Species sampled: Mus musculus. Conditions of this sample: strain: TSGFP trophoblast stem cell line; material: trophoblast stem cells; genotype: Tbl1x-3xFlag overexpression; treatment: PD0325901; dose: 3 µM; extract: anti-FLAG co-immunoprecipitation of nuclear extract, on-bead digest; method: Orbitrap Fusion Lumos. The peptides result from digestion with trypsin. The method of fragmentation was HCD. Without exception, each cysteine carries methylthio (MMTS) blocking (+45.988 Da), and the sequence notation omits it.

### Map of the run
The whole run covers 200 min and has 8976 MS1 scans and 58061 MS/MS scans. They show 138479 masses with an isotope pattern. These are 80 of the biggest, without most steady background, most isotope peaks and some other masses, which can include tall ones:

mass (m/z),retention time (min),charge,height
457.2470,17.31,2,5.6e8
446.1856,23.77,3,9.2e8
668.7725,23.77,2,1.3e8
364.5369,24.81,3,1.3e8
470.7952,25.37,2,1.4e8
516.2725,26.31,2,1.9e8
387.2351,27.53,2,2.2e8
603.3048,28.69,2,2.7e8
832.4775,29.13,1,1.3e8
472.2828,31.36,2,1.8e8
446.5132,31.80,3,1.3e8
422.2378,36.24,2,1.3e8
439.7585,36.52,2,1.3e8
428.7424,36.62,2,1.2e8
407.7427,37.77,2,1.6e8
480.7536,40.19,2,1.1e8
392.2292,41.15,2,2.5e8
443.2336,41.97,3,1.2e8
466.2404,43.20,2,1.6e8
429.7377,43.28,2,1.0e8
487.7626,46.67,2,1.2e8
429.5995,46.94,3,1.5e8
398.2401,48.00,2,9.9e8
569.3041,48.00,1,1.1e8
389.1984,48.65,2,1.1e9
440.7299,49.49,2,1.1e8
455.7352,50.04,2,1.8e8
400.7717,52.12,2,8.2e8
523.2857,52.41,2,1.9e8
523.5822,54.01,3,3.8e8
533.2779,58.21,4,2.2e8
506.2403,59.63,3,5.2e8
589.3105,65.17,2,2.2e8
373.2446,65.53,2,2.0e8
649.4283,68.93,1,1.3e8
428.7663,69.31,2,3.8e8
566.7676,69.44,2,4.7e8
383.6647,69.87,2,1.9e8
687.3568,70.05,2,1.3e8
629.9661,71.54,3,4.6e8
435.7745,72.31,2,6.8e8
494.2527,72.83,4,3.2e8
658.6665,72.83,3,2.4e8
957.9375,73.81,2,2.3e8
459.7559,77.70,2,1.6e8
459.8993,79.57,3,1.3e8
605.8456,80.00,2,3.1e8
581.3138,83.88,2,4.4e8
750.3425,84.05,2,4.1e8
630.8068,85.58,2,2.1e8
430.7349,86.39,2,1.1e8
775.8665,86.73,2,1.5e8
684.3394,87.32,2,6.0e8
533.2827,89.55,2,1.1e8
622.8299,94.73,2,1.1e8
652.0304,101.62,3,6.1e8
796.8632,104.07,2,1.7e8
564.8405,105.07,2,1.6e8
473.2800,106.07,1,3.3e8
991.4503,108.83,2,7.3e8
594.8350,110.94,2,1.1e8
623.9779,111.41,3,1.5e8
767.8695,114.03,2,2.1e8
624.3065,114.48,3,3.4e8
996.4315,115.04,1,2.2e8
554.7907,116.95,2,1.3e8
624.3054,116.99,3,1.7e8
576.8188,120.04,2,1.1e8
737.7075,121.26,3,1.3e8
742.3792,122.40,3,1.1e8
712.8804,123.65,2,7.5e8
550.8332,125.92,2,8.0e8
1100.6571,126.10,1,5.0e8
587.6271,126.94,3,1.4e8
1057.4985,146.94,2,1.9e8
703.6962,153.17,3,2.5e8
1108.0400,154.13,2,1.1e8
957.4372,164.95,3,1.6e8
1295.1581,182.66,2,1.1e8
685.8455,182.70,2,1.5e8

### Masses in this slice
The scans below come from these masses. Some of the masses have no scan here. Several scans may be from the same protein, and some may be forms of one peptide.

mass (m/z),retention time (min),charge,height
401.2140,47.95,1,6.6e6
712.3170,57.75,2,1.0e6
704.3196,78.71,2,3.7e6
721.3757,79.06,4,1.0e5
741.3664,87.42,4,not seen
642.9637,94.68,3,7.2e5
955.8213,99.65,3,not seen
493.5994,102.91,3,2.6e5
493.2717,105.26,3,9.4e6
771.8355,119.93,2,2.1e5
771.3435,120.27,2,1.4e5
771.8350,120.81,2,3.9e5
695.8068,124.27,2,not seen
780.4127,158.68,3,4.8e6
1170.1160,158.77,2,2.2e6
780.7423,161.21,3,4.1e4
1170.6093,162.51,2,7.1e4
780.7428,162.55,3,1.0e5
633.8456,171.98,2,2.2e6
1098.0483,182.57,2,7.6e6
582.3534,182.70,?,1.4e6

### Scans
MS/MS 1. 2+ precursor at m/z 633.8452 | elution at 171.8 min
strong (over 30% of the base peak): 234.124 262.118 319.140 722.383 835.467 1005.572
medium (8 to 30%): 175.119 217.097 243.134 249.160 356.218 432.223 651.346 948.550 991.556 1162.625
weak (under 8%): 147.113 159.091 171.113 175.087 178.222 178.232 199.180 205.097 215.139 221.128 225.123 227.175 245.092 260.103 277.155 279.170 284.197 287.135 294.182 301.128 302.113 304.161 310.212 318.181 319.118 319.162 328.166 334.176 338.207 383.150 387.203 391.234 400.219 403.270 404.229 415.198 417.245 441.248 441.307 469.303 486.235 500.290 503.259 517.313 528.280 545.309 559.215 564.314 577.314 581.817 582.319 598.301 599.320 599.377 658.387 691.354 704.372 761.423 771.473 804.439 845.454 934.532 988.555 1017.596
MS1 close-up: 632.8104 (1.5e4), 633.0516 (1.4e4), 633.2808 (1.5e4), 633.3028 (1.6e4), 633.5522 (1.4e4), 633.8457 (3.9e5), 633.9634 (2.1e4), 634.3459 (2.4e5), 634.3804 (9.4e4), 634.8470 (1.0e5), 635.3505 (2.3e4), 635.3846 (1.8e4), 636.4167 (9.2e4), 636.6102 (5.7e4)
Interpretation: NFGLIASFLER
Match confidence: 99%
From: Nuclear receptor corepressor 2 (Ncor2, Q9WU42)
Assigned peaks: 1005.572 y9 | 835.467 y7 | 722.383 y6 | 319.140 b3 | 234.124 a2 | 262.118 b2 | 651.346 y5 | 948.550 y8 | 243.134 internal LE | 432.223 b4 | 175.119 y1 | 245.092 b2-NH3 | 404.229 a4 | 302.113 b3-NH3 | 564.314 y4 | 415.198 b4-NH3 | 227.175 internal LI | 417.245 y3 | 318.181 internal FGL | 199.180 internal LI-CO | 545.309 b5 | 215.139 internal LE-CO | 704.372 y6-H2O | 304.161 y2 | 301.128 b3-H2O | 205.097 internal FG | 225.123 internal LE-H2O | 284.197 internal GLI | 599.320 b6-NH3 | 171.113 internal GL | 400.219 y3-NH3 | 517.313 a5 | 528.280 b5-NH3 | 988.555 y9-NH3 | 287.135 y2-NH3

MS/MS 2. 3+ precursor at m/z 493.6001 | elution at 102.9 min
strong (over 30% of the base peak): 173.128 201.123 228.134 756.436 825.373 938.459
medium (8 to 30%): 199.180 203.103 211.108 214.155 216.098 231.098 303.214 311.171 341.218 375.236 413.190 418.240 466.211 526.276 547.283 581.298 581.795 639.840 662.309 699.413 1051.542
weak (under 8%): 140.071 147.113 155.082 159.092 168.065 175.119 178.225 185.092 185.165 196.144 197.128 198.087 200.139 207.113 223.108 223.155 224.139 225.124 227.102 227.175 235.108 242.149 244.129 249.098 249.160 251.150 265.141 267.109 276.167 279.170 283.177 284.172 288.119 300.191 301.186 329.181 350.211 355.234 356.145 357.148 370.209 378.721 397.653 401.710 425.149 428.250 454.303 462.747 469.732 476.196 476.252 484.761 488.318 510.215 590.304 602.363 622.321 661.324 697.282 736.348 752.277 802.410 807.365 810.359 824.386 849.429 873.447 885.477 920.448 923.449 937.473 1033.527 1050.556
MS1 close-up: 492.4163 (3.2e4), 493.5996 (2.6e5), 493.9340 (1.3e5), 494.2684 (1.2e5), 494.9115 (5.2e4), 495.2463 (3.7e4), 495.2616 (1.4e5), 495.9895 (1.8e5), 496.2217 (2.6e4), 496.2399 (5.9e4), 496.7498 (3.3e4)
Interpretation: SIVQIIYDEN[Deamidated]RK
Match confidence: 50%
Also possible: SLVQIIYDEN[Deamidated]RK (prob. 50%)
Leucine and isoleucine cannot be told apart here.
From: Nuclear receptor corepressor 2 (Ncor2, Q9WU42) (or a close relative)
Assigned peaks (best match): 173.128 a2 | 825.373 y6 | 228.134 internal VQ | 938.459 y7 | 201.123 b2 | 1051.542 y8 | 581.795 y9-NH3++ | 341.218 internal IVQ | 547.283 y4 | 662.309 y5 | 639.840 y10++ | 581.298 y9-H2O++ | 526.276 y8++ | 199.180 internal II-CO | 303.214 y2 | 413.190 y6++ | 418.240 y3 | 214.155 internal QI-CO | 590.304 y9++ | 242.149 internal QI | 469.732 y7++ | 227.175 internal II | 454.303 internal IVQI | 807.365 y6-H2O | 300.191 b3 | 265.141 y4-H2O++ | 147.113 y1 | 428.250 b4 | 200.139 internal VQ-CO | 355.234 internal QII | 1033.527 y8-H2O | 920.448 y7-H2O

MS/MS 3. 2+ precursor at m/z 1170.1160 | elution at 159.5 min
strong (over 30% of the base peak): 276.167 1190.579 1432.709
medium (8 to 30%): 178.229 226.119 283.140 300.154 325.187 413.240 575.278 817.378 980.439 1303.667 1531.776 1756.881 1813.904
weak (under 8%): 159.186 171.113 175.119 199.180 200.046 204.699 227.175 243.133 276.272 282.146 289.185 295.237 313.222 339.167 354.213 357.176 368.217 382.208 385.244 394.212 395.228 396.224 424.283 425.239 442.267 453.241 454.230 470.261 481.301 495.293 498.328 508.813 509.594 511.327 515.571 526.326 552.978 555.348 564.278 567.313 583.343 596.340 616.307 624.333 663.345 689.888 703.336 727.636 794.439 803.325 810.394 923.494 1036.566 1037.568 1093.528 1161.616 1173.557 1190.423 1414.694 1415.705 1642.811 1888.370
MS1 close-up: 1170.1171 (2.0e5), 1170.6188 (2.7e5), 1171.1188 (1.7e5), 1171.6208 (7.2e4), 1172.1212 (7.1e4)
Interpretation: ILEGLGPQVELPLYNQPSDTR
Match confidence: 99%
From: Nuclear receptor corepressor 2 (Ncor2, Q9WU42)
Assigned peaks: 1190.579 y10 | 1432.709 y12 | 276.167 y2 | 1303.667 y11 | 575.278 y5 | 1813.904 y16 | 1756.881 y15 | 1531.776 y13 | 980.439 y8 | 226.119 internal PQ | 413.240 b4 | 817.378 y7 | 300.154 internal LEG | 283.140 internal GPQ | 325.187 internal PQV | 199.180 a2 | 385.244 a4 | 703.336 y6 | 454.230 internal PQVE | 227.175 b2 | 382.208 internal GPQV | 498.328 a5 | 470.261 internal QVEL | 1173.557 y10-NH3 | 1093.528 y9 | 1415.705 y12-H2O isotope | 1642.811 y14-NH3 | 1414.694 y12-H2O | 357.176 internal QVE | 583.343 b6 | 555.348 a6 | 339.167 internal QVE-H2O | 1037.568 b10 isotope | 616.307 internal PLYNQ | 1036.566 b10 | 567.313 internal PQVEL | 243.133 internal LE | 282.146 internal LEG-H2O | 396.224 internal LGPQ | 171.113 internal GL | 526.326 b5 | 395.228 b4-H2O | 175.119 y1

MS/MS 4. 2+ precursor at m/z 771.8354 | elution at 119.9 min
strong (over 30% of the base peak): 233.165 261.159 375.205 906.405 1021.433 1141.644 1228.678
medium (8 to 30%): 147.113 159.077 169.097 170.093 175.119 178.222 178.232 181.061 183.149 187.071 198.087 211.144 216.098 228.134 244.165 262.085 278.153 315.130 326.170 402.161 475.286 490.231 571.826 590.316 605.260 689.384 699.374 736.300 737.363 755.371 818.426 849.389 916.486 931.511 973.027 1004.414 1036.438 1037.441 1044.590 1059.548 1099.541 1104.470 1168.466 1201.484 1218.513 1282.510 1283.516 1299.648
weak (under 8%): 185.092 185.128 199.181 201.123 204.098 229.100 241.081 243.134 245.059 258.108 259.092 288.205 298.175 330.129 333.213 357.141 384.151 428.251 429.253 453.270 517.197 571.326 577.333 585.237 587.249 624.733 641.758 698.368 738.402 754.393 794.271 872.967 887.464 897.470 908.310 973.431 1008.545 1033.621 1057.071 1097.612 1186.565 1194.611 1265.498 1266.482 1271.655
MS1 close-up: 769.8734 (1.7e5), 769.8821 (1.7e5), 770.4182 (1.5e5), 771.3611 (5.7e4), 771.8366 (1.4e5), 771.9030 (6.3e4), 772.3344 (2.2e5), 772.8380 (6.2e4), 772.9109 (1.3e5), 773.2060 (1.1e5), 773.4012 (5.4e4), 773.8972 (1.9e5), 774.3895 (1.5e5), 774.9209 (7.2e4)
Interpretation: FINM[Oxidation]N[Deamidated]GLMDDPMK
Match confidence: 99%
From: Nuclear receptor corepressor 2 (Ncor2, Q9WU42)
Assigned peaks: 375.205 b3 | 233.165 a2 | 1021.433 y9 | 906.405 y8 | 261.159 b2 | 1283.516 y11 isotope | 490.231 y4 | 1282.510 y11 | 147.113 y1 | 736.300 y6 | 1218.513 y11-CH4SO | 605.260 y5 | 1168.466 b10 | 1104.470 y10-CH4SO | 278.153 y2 | 849.389 y7 | 1004.414 y9-NH3 | 641.758 y11++ | 587.249 y5-H2O

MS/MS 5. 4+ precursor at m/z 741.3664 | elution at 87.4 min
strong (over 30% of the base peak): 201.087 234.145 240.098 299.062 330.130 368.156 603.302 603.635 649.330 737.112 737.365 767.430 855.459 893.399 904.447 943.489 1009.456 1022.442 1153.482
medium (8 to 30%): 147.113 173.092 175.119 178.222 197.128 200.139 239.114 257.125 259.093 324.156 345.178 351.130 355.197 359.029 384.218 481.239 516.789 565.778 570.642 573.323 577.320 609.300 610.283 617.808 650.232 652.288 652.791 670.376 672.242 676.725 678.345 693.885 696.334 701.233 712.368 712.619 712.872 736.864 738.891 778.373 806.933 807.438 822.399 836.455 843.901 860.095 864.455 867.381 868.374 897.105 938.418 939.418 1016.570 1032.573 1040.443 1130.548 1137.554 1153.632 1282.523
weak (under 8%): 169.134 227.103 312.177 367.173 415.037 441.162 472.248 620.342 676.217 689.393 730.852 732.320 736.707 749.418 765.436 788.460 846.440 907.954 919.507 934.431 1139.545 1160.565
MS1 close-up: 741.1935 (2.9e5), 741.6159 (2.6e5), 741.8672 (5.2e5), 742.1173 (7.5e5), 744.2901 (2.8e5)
Interpretation: QQQLEEEAAKPPEPEKPVS[Phospho]PPPIESK
Match confidence: 99%
From: Nuclear receptor corepressor 2 (Ncor2, Q9WU42)
Assigned peaks: 767.430 y7 | 855.459 y16-H3PO4++ | 368.156 b3-NH3 | 904.447 y16++ | 603.635 y16+++ isotope | 603.302 y16+++ | 737.365 precursor-NH3++++ isotope | 737.112 precursor-NH3++++ | 240.098 b2-NH3 | 201.087 internal EA | 1009.456 b9-H2O | 234.145 y2 | 330.130 internal EEA | 565.778 y10++ | 1137.554 b10-H2O | 678.345 internal PPEPEK | 1032.573 y10-H3PO4 | 736.864 precursor-H2O++++ | 257.125 b2 | 1130.548 y10 | 670.376 y6 | 939.418 b8-H2O isotope | 481.239 b4-NH3 | 173.092 y3-H2O++ | 355.197 internal PEK | 807.438 y15-H3PO4++ isotope | 938.418 b8-H2O | 822.399 y22+++ | 200.139 internal AK | 867.381 b7-H2O | 259.093 internal EE | 806.933 y15-H3PO4++ | 239.114 b2-H2O | 384.218 y7++ | 324.156 internal PPE | 617.808 b11-H2O++ | 610.283 b5-NH3 | 516.789 y10-H3PO4++ | 836.455 y8-H3PO4 | 345.178 y3-H2O | 609.300 b5-H2O | 197.128 internal PV | 868.374 b7-NH3 | 693.885 y13-H3PO4++ | 860.095 y23+++ | 147.113 y1 | 573.323 y5 | 843.901 b15-H2O++ | 907.954 b16-H2O++ | 730.852 b13-H2O++ | 934.431 y8 | 227.103 internal PE | 919.507 y17-H3PO4++ | 749.418 y7-H2O | 169.134 internal PV-CO | 367.173 b3-H2O

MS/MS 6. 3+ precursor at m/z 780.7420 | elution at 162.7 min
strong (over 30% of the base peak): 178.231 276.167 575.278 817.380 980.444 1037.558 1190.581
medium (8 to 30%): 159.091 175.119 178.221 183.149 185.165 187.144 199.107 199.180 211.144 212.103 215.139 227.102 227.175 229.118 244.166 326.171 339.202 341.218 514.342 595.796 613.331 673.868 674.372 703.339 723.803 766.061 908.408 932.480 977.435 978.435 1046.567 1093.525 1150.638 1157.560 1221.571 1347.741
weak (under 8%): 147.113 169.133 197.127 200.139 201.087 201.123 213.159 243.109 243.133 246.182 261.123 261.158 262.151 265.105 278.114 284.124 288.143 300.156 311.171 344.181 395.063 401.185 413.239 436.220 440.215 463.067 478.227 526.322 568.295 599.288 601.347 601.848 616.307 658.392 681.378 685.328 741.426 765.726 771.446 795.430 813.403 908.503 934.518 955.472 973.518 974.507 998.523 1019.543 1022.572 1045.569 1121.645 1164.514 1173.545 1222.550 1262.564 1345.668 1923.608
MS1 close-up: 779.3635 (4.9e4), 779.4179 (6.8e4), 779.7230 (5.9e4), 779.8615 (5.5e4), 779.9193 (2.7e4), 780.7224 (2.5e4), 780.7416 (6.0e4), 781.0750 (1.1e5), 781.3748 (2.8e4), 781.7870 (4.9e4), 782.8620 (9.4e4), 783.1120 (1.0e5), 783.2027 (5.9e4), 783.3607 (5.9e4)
Against scan 3, the neutral mass is about 0.99 Da heavier. Recurring here: that scan's y1, y2, y5, y6, y7, y8, y9 and y10. Moved by the same mass: scan 3's b10 to 1037.558.
Interpretation: ILEGLGPQ[Deamidated]VELPLYNQPSDTR
Match confidence: 90%
From: Nuclear receptor corepressor 2 (Ncor2, Q9WU42)
Assigned peaks: 1190.581 y10 | 575.278 y5 | 817.380 y7 | 980.444 y8 | 276.167 y2 | 1037.558 b10 | 595.796 y10++ | 227.102 internal PQ[Deamidated] | 211.144 internal LP | 183.149 internal LP-CO | 703.339 y6 | 326.171 internal PQ[Deamidated]V | 1093.525 y9 | 227.175 b2 | 1150.638 b11 | 199.180 a2 | 229.118 internal Q[Deamidated]V | 175.119 y1 | 215.139 internal LE-CO | 199.107 internal PQ[Deamidated]-CO | 1173.545 y10-NH3 | 243.133 internal LE | 616.307 internal PLYNQ | 201.123 internal Q[Deamidated]V-CO | 243.109 internal NQ | 908.503 b9 | 300.156 internal LEG | 284.124 internal GPQ[Deamidated] | 478.227 y4 | 288.143 y5++ | 526.322 b5 | 413.239 b4 | 1019.543 b10-H2O | 685.328 y6-H2O | 568.295 internal PQ[Deamidated]VEL | 278.114 internal YN

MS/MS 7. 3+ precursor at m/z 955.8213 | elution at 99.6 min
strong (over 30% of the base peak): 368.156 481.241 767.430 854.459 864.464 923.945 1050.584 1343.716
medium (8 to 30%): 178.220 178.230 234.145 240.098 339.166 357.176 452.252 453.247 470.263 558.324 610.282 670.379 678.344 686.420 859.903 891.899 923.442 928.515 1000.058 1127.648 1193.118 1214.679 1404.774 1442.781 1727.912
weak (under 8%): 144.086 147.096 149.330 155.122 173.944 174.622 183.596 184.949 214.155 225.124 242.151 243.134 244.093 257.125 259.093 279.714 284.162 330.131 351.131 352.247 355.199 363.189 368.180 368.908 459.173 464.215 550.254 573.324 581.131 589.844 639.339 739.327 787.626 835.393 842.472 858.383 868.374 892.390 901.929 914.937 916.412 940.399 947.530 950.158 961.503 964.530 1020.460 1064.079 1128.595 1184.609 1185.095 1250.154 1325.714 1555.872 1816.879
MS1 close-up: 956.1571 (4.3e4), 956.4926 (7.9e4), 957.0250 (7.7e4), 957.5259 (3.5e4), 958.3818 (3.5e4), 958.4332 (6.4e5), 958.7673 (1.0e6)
Compared with scan 5, this peptide measures about 96.99 Da lighter. Recurring here: scan 5's y2, y5, y6 and y7.
Interpretation: [Gln->pyro-Glu]-QQQLEEEAAKPPEPEKPVSPPPIESK
Match confidence: 99%
From: Nuclear receptor corepressor 2 (Ncor2, Q9WU42)
Assigned peaks: 368.156 b3 | 864.464 y16++ | 767.430 y7 | 1050.584 y10 | 481.241 b4 | 854.459 y8 | 1727.912 y16 | 678.344 internal PPEPEK | 610.282 b5 | 240.098 b2 | 670.379 y6 | 234.145 y2 | 1404.774 y13 | 1193.118 y22++ | 453.247 a4 | 452.252 internal KPPE | 928.515 y17++ | 1128.595 y21++ | 1184.609 y22-NH3++ | 739.327 b6 | 550.254 internal PPEPE | 835.393 b15-H2O++ | 355.199 internal PEK | 868.374 b7 | 351.131 b3-NH3 | 257.125 internal QQ | 464.215 b4-NH3 | 950.158 precursor-NH3+++ | 1064.079 y20++ | 589.844 y11++ | 243.134 internal LE | 363.189 y3 | 242.151 internal QL | 459.173 internal EEEA | 573.324 y5 | 330.131 internal EEA | 225.124 internal LE-H2O | 284.162 internal PVS | 214.155 internal QL-CO | 259.093 internal EE

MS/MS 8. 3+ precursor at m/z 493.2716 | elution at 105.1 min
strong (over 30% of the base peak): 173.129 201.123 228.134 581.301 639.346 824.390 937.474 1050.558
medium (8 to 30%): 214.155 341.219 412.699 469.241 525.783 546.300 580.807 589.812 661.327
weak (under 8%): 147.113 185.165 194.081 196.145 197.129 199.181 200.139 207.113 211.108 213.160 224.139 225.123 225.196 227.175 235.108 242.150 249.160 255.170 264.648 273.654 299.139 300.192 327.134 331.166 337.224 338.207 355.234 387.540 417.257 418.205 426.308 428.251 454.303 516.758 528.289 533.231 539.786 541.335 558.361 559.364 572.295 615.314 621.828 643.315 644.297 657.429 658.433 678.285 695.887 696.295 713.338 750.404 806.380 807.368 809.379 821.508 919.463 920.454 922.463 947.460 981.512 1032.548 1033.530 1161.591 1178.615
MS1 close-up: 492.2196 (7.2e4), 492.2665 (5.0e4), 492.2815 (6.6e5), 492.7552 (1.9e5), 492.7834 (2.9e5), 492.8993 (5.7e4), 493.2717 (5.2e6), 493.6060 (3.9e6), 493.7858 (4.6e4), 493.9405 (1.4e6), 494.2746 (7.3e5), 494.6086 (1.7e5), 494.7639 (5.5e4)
Interpretation: SIVQIIYDENRK
Match confidence: 50%
Also possible: SLVQIIYDENRK (prob. 50%)
Leucine and isoleucine cannot be told apart here.
From: Nuclear receptor corepressor 2 (Ncor2, Q9WU42) (or a close relative)
Assigned peaks (best match): 173.129 a2 | 824.390 y6 | 937.474 y7 | 228.134 internal VQ | 581.301 y9-NH3++ | 1050.558 y8 | 639.346 y10++ | 201.123 b2 | 580.807 y9-H2O++ | 661.327 y5 | 525.783 y8++ | 341.219 internal IVQ | 589.812 y9++ | 546.300 y4 | 412.699 y6++ | 469.241 y7++ | 214.155 internal QI-CO | 199.181 internal II-CO | 242.150 internal QI | 417.257 y3 | 300.192 b3 | 227.175 internal II | 185.165 internal IV-CO | 806.380 y6-H2O | 807.368 y6-NH3 | 454.303 internal IVQI | 355.234 internal QII | 428.251 b4 | 920.454 y7-NH3 | 1161.591 y9-NH3 | 200.139 internal VQ-CO | 1033.530 y8-NH3 | 919.463 y7-H2O | 541.335 b5 | 1178.615 y9 | 213.160 internal IV | 1032.548 y8-H2O | 264.648 y4-H2O++ | 643.315 y5-H2O | 695.887 y11++ | 273.654 y4++ | 644.297 y5-NH3 | 331.166 y5++ | 528.289 y4-H2O | 147.113 y1

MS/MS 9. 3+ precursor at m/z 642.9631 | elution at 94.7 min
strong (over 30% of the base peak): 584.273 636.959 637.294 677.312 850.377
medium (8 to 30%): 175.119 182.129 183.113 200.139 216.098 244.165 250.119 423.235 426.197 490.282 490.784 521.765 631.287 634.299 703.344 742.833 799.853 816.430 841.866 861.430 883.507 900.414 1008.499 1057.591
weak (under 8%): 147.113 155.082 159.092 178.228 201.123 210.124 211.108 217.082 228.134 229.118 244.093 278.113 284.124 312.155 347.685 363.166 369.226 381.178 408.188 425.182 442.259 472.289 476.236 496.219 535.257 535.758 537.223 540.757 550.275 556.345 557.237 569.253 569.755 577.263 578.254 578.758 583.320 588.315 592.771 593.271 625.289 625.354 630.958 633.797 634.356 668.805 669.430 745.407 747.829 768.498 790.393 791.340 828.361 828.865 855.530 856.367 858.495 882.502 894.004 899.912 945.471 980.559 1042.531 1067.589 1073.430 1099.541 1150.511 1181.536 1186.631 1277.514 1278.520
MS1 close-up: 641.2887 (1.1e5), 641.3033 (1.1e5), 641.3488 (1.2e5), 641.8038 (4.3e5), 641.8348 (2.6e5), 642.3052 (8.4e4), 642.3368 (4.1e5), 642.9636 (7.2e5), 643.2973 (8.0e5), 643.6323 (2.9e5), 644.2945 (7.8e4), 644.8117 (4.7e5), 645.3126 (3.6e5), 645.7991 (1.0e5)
Interpretation: QVTNMWSEQERDTFR
Match confidence: 99%
From: Nuclear receptor corepressor 2 (Ncor2, Q9WU42)
Assigned peaks: 637.294 precursor-NH3+++ | 850.377 y13++ | 636.959 precursor-H2O+++ | 677.312 y10++ | 584.273 y9++ | 742.833 y11++ | 799.853 y12++ | 200.139 a2 | 183.113 internal VT-H2O | 900.414 y14++ isotope | 423.235 y3 | 841.866 y13-NH3++ | 216.098 internal TN | 426.197 b4-NH3 | 175.119 y1 | 210.124 b2-H2O | 899.912 y14++ | 476.236 y7++ | 791.340 y12-NH3++ | 540.757 y8++ | 228.134 b2 | 312.155 b3-NH3 | 1150.511 y9-NH3 | 557.237 b5-NH3 | 201.123 internal VT | 159.092 imm(W) | 217.082 internal SE | 668.805 y10-NH3++ | 211.108 b2-NH3 | 347.685 y5++

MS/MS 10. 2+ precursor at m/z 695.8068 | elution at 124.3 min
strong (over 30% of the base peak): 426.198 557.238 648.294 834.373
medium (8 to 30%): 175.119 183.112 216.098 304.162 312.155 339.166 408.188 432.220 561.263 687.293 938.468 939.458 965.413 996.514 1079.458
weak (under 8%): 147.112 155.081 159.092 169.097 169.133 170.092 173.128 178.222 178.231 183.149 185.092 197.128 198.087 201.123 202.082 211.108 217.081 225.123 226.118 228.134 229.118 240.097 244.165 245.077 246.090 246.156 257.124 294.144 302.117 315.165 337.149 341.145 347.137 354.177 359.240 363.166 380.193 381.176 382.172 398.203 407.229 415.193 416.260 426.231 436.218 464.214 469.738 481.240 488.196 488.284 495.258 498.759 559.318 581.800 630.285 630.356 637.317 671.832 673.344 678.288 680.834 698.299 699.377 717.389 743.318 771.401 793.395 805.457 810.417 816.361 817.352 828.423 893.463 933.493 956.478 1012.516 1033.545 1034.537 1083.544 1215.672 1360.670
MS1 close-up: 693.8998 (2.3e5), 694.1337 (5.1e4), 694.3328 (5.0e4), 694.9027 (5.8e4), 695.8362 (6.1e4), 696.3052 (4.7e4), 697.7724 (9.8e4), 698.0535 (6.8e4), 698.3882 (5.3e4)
Interpretation: [Gln->pyro-Glu]-QVTNMWSEQER
Match confidence: 99%
From: Nuclear receptor corepressor 2 (Ncor2, Q9WU42)
Assigned peaks: 834.373 y6 | 648.294 y5 | 426.198 b4 | 557.238 b5 | 965.413 y7 | 216.098 internal TN | 175.119 y1 | 561.263 y4 | 432.220 y3 | 304.162 y2 | 1079.458 y8 | 408.188 b4-H2O | 183.112 a2 | 312.155 b3 | 687.293 precursor-NH3++ | 159.092 imm(W) | 743.318 b6 | 211.108 b2 | 816.361 y6-H2O | 198.087 internal TN-H2O | 398.203 a4 | 817.352 y6-NH3 | 294.144 b3-H2O | 630.285 y5-H2O | 201.123 internal VT | 347.137 internal TNM | 315.165 internal VTN | 415.193 y3-NH3 | 173.128 internal VT-CO | 246.090 internal NM | 217.081 internal SE

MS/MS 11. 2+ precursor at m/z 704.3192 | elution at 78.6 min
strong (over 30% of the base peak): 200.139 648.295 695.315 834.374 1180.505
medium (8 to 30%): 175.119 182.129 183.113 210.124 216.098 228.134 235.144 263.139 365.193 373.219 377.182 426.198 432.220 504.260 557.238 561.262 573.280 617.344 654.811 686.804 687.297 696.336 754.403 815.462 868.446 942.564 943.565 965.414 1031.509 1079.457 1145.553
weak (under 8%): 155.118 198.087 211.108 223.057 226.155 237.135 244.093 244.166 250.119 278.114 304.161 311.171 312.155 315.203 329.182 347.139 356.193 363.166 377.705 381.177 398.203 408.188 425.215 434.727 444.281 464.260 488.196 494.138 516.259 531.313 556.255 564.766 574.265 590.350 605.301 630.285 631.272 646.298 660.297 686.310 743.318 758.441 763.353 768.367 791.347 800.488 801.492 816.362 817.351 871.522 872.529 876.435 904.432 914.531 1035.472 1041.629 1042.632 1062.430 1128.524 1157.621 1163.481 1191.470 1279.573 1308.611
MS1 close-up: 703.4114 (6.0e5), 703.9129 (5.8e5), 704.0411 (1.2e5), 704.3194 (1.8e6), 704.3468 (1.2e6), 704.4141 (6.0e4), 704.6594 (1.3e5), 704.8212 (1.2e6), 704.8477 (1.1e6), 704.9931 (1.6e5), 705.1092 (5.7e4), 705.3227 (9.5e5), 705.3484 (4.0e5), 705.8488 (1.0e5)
Compared with scan 10, the neutral mass is about 17.02 Da heavier. Recurring here: that scan's y1, y2, y3, y4, y5, y6, y7 and y8. Moved by the same mass: that scan's b2 to 228.134, b3 to 329.182, b5 to 574.265.
Interpretation: QVTNMWSEQER
Match confidence: 99%
From: Nuclear receptor corepressor 2 (Ncor2, Q9WU42)
Assigned peaks: 1180.505 y9 | 834.374 y6 | 695.315 precursor-H2O++ | 648.295 y5 | 200.139 a2 | 965.414 y7 | 1079.457 y8 | 426.198 b4-NH3 | 557.238 b5-NH3 | 228.134 b2 | 175.119 y1 | 216.098 internal TN | 210.124 b2-H2O | 432.220 y3 | 561.262 y4 | 556.255 b5-H2O | 312.155 b3-NH3 | 1163.481 y9-NH3 | 1279.573 y10 | 311.171 b3-H2O | 329.182 b3 | 304.161 y2 | 211.108 b2-NH3 | 817.351 y6-NH3 | 425.215 b4-H2O | 743.318 b6-NH3 | 198.087 internal TN-H2O | 1062.430 y8-NH3 | 347.139 internal TNM | 816.362 y6-H2O | 631.272 y5-NH3 | 630.285 y5-H2O | 574.265 b5
Likely co-fragmented peptide: LNHVAAGLVSPSLK, 2+, precursor 703.41. Ions: 365.193 b3 | 444.281 y4 | 464.260 b4 | 531.313 y5 | 800.488 y8 | 871.522 y9 | 942.564 y10 | 1041.629 y11

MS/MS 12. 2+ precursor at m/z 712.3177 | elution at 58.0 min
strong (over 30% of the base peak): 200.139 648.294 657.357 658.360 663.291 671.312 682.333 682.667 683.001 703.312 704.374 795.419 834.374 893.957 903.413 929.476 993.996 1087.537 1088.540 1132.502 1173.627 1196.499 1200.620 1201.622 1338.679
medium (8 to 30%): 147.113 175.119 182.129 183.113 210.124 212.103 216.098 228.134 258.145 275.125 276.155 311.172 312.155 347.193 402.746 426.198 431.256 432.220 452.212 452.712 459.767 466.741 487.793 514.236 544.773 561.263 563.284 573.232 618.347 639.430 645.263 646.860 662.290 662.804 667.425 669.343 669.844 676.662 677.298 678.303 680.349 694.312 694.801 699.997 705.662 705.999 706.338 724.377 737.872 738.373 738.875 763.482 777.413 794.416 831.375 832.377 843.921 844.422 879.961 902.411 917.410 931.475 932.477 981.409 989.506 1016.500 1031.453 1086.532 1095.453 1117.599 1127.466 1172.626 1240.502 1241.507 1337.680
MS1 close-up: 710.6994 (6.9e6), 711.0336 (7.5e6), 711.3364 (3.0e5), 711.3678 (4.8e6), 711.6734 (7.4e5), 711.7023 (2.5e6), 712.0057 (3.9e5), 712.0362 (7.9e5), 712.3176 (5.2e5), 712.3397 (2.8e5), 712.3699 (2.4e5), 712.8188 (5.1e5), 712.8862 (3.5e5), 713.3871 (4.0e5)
Compared with scan 11, the neutral mass is about 16.00 Da heavier. The peaks in common include that scan's b2, y1, y3, y4, y5 and y6. Moved by the same mass: that scan's y7 to 981.409, y8 to 1095.453, y9 to 1196.499.
Interpretation: QVTNM[Oxidation]WSEQER
Match confidence: 99%
From: Nuclear receptor corepressor 2 (Ncor2, Q9WU42)
Assigned peaks: 834.374 y6 | 703.312 precursor-H2O++ | 1196.499 y9 | 1132.502 y9-CH4SO | 648.294 y5 | 200.139 a2 | 1095.453 y8 | 573.232 b5-NH3 | 981.409 y7 | 175.119 y1 | 561.263 y4 | 311.172 b3-H2O | 228.134 b2 | 1031.453 y8-CH4SO | 432.220 y3 | 917.410 y7-CH4SO | 210.124 b2-H2O | 426.198 b4-NH3 | 312.155 b3-NH3

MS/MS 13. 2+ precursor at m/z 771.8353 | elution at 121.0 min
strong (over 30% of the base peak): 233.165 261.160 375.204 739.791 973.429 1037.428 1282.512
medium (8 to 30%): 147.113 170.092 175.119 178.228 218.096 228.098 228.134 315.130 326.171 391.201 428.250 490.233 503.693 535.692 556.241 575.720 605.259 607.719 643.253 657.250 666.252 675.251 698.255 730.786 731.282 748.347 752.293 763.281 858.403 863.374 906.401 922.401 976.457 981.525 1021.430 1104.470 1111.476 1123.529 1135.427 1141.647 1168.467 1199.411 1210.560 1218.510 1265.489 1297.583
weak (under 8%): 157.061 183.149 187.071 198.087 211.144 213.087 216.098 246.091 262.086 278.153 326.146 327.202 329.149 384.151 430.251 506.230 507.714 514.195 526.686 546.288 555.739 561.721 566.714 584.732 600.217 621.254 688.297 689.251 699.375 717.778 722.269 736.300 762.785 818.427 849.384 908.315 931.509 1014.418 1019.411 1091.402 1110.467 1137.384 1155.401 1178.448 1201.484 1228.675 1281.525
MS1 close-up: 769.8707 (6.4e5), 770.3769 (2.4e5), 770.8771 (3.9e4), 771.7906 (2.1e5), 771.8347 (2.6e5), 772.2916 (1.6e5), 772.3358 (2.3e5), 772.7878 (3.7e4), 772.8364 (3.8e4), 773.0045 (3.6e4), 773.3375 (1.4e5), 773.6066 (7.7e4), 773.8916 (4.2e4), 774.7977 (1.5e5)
The same precursor as scan 4. A modification may sit on another residue here, which would move the fragments between the two sites. Shared peaks include that scan's b2, b3, y1 and y11.
Interpretation: FINMN[Deamidated]GLMDDPM[Oxidation]K
Match confidence: 55%
Also possible: FINMN[Deamidated]GLM[Oxidation]DDPMK (prob. 30%); FINMN[Deamidated]GLMDDP[Oxidation]MK (prob. 10%)
These differ only in where the modification sits.
From: Nuclear receptor corepressor 2 (Ncor2, Q9WU42)
Assigned peaks (best match): 233.165 a2 | 375.204 b3 | 1282.512 y11 | 261.160 b2 | 973.429 y9-CH4SO | 1218.510 y11-CH4SO | 391.201 y3 | 1168.467 y10 | 1104.470 y10-CH4SO | 858.403 y8-CH4SO | 1265.489 y11-NH3 | 147.113 y1 | 752.293 y6 | 327.202 y3-CH4SO | 688.297 y6-CH4SO | 621.254 y5 | 584.732 y10++ | 1019.411 y9-H2O | 506.230 y4

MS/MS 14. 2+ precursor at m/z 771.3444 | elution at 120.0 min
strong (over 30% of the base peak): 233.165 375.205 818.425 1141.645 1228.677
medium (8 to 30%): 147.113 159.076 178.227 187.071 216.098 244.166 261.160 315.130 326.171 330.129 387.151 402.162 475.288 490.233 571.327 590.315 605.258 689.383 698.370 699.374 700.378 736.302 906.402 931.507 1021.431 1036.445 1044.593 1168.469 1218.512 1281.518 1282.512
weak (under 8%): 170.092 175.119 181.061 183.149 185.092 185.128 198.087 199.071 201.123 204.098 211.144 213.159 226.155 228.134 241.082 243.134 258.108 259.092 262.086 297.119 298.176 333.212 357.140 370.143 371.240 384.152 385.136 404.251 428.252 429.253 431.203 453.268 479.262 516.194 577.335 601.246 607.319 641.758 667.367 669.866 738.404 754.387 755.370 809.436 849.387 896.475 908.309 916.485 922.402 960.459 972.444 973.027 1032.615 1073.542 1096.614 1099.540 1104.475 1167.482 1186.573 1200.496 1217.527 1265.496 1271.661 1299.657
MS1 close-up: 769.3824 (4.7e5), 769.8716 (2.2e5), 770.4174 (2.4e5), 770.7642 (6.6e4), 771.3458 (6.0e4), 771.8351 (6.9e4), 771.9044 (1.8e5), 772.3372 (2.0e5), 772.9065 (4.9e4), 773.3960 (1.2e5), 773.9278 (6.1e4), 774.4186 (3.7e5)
Against scan 4, the neutral mass is about 0.98 Da lighter. Shared peaks include that scan's b2, b3, y1, y4, y5, y6, y7 and y8. Shifted by that mass: scan 4's b10 to 1167.482, y11 to 1281.518.
Interpretation: FINM[Oxidation]NGLMDDPMK
Match confidence: 98%
From: Nuclear receptor corepressor 2 (Ncor2, Q9WU42)
Assigned peaks: 375.205 b3 | 233.165 a2 | 906.402 y8 | 261.160 b2 | 736.302 y6 | 147.113 y1 | 490.233 y4 | 605.258 y5 | 1281.518 y11 | 1217.527 y11-CH4SO | 849.387 y7 | 1167.482 b10
Likely co-fragmented peptide: DAQSPLLEVDAASVK, 2+, precursor 771.90. Ions: 187.071 b2 | 315.130 b3 | 333.212 y3 | 402.162 b4 | 404.251 y4 | 475.288 y5 | 590.315 y6 | 689.383 y7 | 818.425 y8 | 931.507 y9 | 1044.593 y10 | 1141.645 y11 | 1228.677 y12

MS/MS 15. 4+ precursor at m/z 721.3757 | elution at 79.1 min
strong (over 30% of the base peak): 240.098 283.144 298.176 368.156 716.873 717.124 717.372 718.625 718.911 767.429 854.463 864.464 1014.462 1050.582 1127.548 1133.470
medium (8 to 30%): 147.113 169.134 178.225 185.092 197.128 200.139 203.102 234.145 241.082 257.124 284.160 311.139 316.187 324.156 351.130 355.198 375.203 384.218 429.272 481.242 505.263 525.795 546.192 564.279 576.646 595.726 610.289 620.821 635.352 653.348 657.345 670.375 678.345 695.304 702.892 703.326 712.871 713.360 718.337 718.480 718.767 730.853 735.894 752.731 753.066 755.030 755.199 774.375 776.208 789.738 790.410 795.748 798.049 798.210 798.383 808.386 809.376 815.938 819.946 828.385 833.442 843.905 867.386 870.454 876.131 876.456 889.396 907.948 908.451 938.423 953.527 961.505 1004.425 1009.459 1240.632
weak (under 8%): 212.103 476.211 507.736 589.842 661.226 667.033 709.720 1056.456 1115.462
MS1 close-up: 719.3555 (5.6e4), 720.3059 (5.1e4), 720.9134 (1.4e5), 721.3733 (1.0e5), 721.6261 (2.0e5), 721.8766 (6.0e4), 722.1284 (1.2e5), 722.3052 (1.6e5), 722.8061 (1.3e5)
Relative to scan 7, this peptide measures about 17.03 Da heavier. Recurring here: scan 7's y2, y6, y7, y8, y10, y11++ and y16++. Moved by the same mass: scan 7's b2 to 257.124.
Interpretation: QQQLEEEAAKPPEPEKPVSPPPIESK
Match confidence: 99%
From: Nuclear receptor corepressor 2 (Ncor2, Q9WU42)
Assigned peaks: 864.464 y16++ | 368.156 b3-NH3 | 1050.582 y10 | 854.463 y8 | 767.429 y7 | 717.124 precursor-NH3++++ | 717.372 precursor-NH3++++ isotope | 240.098 b2-NH3 | 716.873 precursor-H2O++++ | 576.646 y16+++ | 525.795 y10++ | 234.145 y2 | 678.345 internal PPEPEK | 1009.459 b9-H2O | 908.451 b16-H2O++ isotope | 753.066 y21+++ isotope | 481.242 b4-NH3 | 670.375 y6 | 833.442 y23+++ | 953.527 y9 | 657.345 y24++++ | 257.124 b2 | 169.134 internal PV-CO | 355.198 internal PEK | 815.938 y15++ | 795.748 y22+++ | 702.892 y13++ | 384.218 y7++ | 907.948 b16-H2O++ | 197.128 internal PV | 938.423 b8-H2O | 147.113 y1 | 610.289 b5-NH3 | 324.156 internal PPE | 752.731 y21+++ | 653.348 y6-NH3 | 730.853 b13-H2O++ | 284.160 internal PVS | 876.131 y24+++ | 843.905 b15-H2O++ | 867.386 b7-H2O | 200.139 internal AK | 185.092 internal SP | 709.720 y20+++ | 589.842 y11++

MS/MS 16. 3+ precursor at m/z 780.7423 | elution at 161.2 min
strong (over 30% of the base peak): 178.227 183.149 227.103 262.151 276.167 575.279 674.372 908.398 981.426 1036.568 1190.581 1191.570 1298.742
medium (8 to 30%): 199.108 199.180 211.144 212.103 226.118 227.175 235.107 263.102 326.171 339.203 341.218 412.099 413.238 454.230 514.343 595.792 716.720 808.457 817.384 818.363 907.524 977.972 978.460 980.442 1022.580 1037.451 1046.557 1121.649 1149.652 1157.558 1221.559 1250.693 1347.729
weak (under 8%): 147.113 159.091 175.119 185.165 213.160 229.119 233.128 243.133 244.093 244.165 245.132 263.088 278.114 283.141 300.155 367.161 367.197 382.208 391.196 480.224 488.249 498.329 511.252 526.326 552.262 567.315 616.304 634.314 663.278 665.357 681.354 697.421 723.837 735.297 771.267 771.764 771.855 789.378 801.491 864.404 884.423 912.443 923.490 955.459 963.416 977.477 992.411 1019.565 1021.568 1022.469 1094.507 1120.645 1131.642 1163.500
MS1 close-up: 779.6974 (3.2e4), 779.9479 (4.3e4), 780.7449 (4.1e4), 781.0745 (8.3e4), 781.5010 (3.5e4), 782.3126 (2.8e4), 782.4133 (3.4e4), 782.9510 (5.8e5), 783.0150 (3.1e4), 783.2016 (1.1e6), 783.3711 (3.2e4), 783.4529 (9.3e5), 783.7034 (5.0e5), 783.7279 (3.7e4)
Same precursor as scan 6. A modification may sit on another residue here, which would move the fragments between the two sites. Shared peaks include that scan's b2, b4, b5, y1, y2 and y5.
Interpretation: ILEGLGPQVELPLYN[Deamidated]QPSDTR
Match confidence: 65%
Also possible: ILEGLGPQVELPLYNQ[Deamidated]PSDTR (prob. 25%); ILEGLGPQVELPLYNQPSDTR as its M+1 isotope (prob. 5%)
From: Nuclear receptor corepressor 2 (Ncor2, Q9WU42)
Assigned peaks (best match): 1191.570 y10 | 575.279 y5 | 276.167 y2 | 981.426 y8 | 1036.568 b10 | 818.363 y7 | 1149.652 b11 | 199.180 a2 | 227.175 b2 | 808.457 b8 | 454.230 internal PQVE | 907.524 b9 | 413.238 b4 | 175.119 y1 | 498.329 a5 | 1094.507 y9 | 283.141 internal GPQ | 382.208 internal GPQV | 300.155 internal LEG | 963.416 y8-H2O | 526.326 b5 | 1131.642 b11-H2O | 391.196 y3 | 567.315 internal PQVEL

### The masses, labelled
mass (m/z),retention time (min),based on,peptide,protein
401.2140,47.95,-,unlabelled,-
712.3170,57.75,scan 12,QVTNM[Oxidation]WSEQER,Ncor2
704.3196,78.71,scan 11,QVTNMWSEQER,Ncor2
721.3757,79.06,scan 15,QQQLEEEAAKPPEPEKPVSPPPIESK,Ncor2
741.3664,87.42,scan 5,QQQLEEEAAKPPEPEKPVS[Phospho]PPPIESK,Ncor2
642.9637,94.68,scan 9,QVTNMWSEQERDTFR,Ncor2
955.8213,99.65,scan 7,[Gln->pyro-Glu]-QQQLEEEAAKPPEPEKPVSPPPIESK,Ncor2
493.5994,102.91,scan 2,SIVQIIYDEN[Deamidated]RK (I or L uncertain),Ncor2 (or a close relative)
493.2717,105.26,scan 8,SIVQIIYDENRK (I or L uncertain),Ncor2 (or a close relative)
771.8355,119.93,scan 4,FINM[Oxidation]N[Deamidated]GLMDDPMK,Ncor2
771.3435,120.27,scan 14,FINM[Oxidation]NGLMDDPMK,Ncor2
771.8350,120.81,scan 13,FINMN[Deamidated]GLMDDPM[Oxidation]K (site uncertain),Ncor2
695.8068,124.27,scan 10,[Gln->pyro-Glu]-QVTNMWSEQER,Ncor2
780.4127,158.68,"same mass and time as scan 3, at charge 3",ILEGLGPQVELPLYNQPSDTR,Ncor2
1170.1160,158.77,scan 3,ILEGLGPQVELPLYNQPSDTR,Ncor2
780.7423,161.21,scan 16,ILEGLGPQVELPLYN[Deamidated]QPSDTR (modification uncertain),Ncor2
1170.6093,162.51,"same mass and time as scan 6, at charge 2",ILEGLGPQ[Deamidated]VELPLYNQPSDTR,Ncor2
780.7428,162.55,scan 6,ILEGLGPQ[Deamidated]VELPLYNQPSDTR,Ncor2
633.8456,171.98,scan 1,NFGLIASFLER,Ncor2
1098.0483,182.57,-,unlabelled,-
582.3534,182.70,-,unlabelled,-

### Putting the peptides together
- Scans 1, 2, 3, 4, 5, 6, 7, 8, 9, 10, 11, 12, 13, 14, 15 and 16: 7 peptides of Nuclear receptor corepressor 2 (Ncor2, Q9WU42). These scans cover residues 197-222, 225-236, 244-264, 409-421, 427-441 and 450-460 of its 2472 residues. 1 of the peptides could also come from a close relative.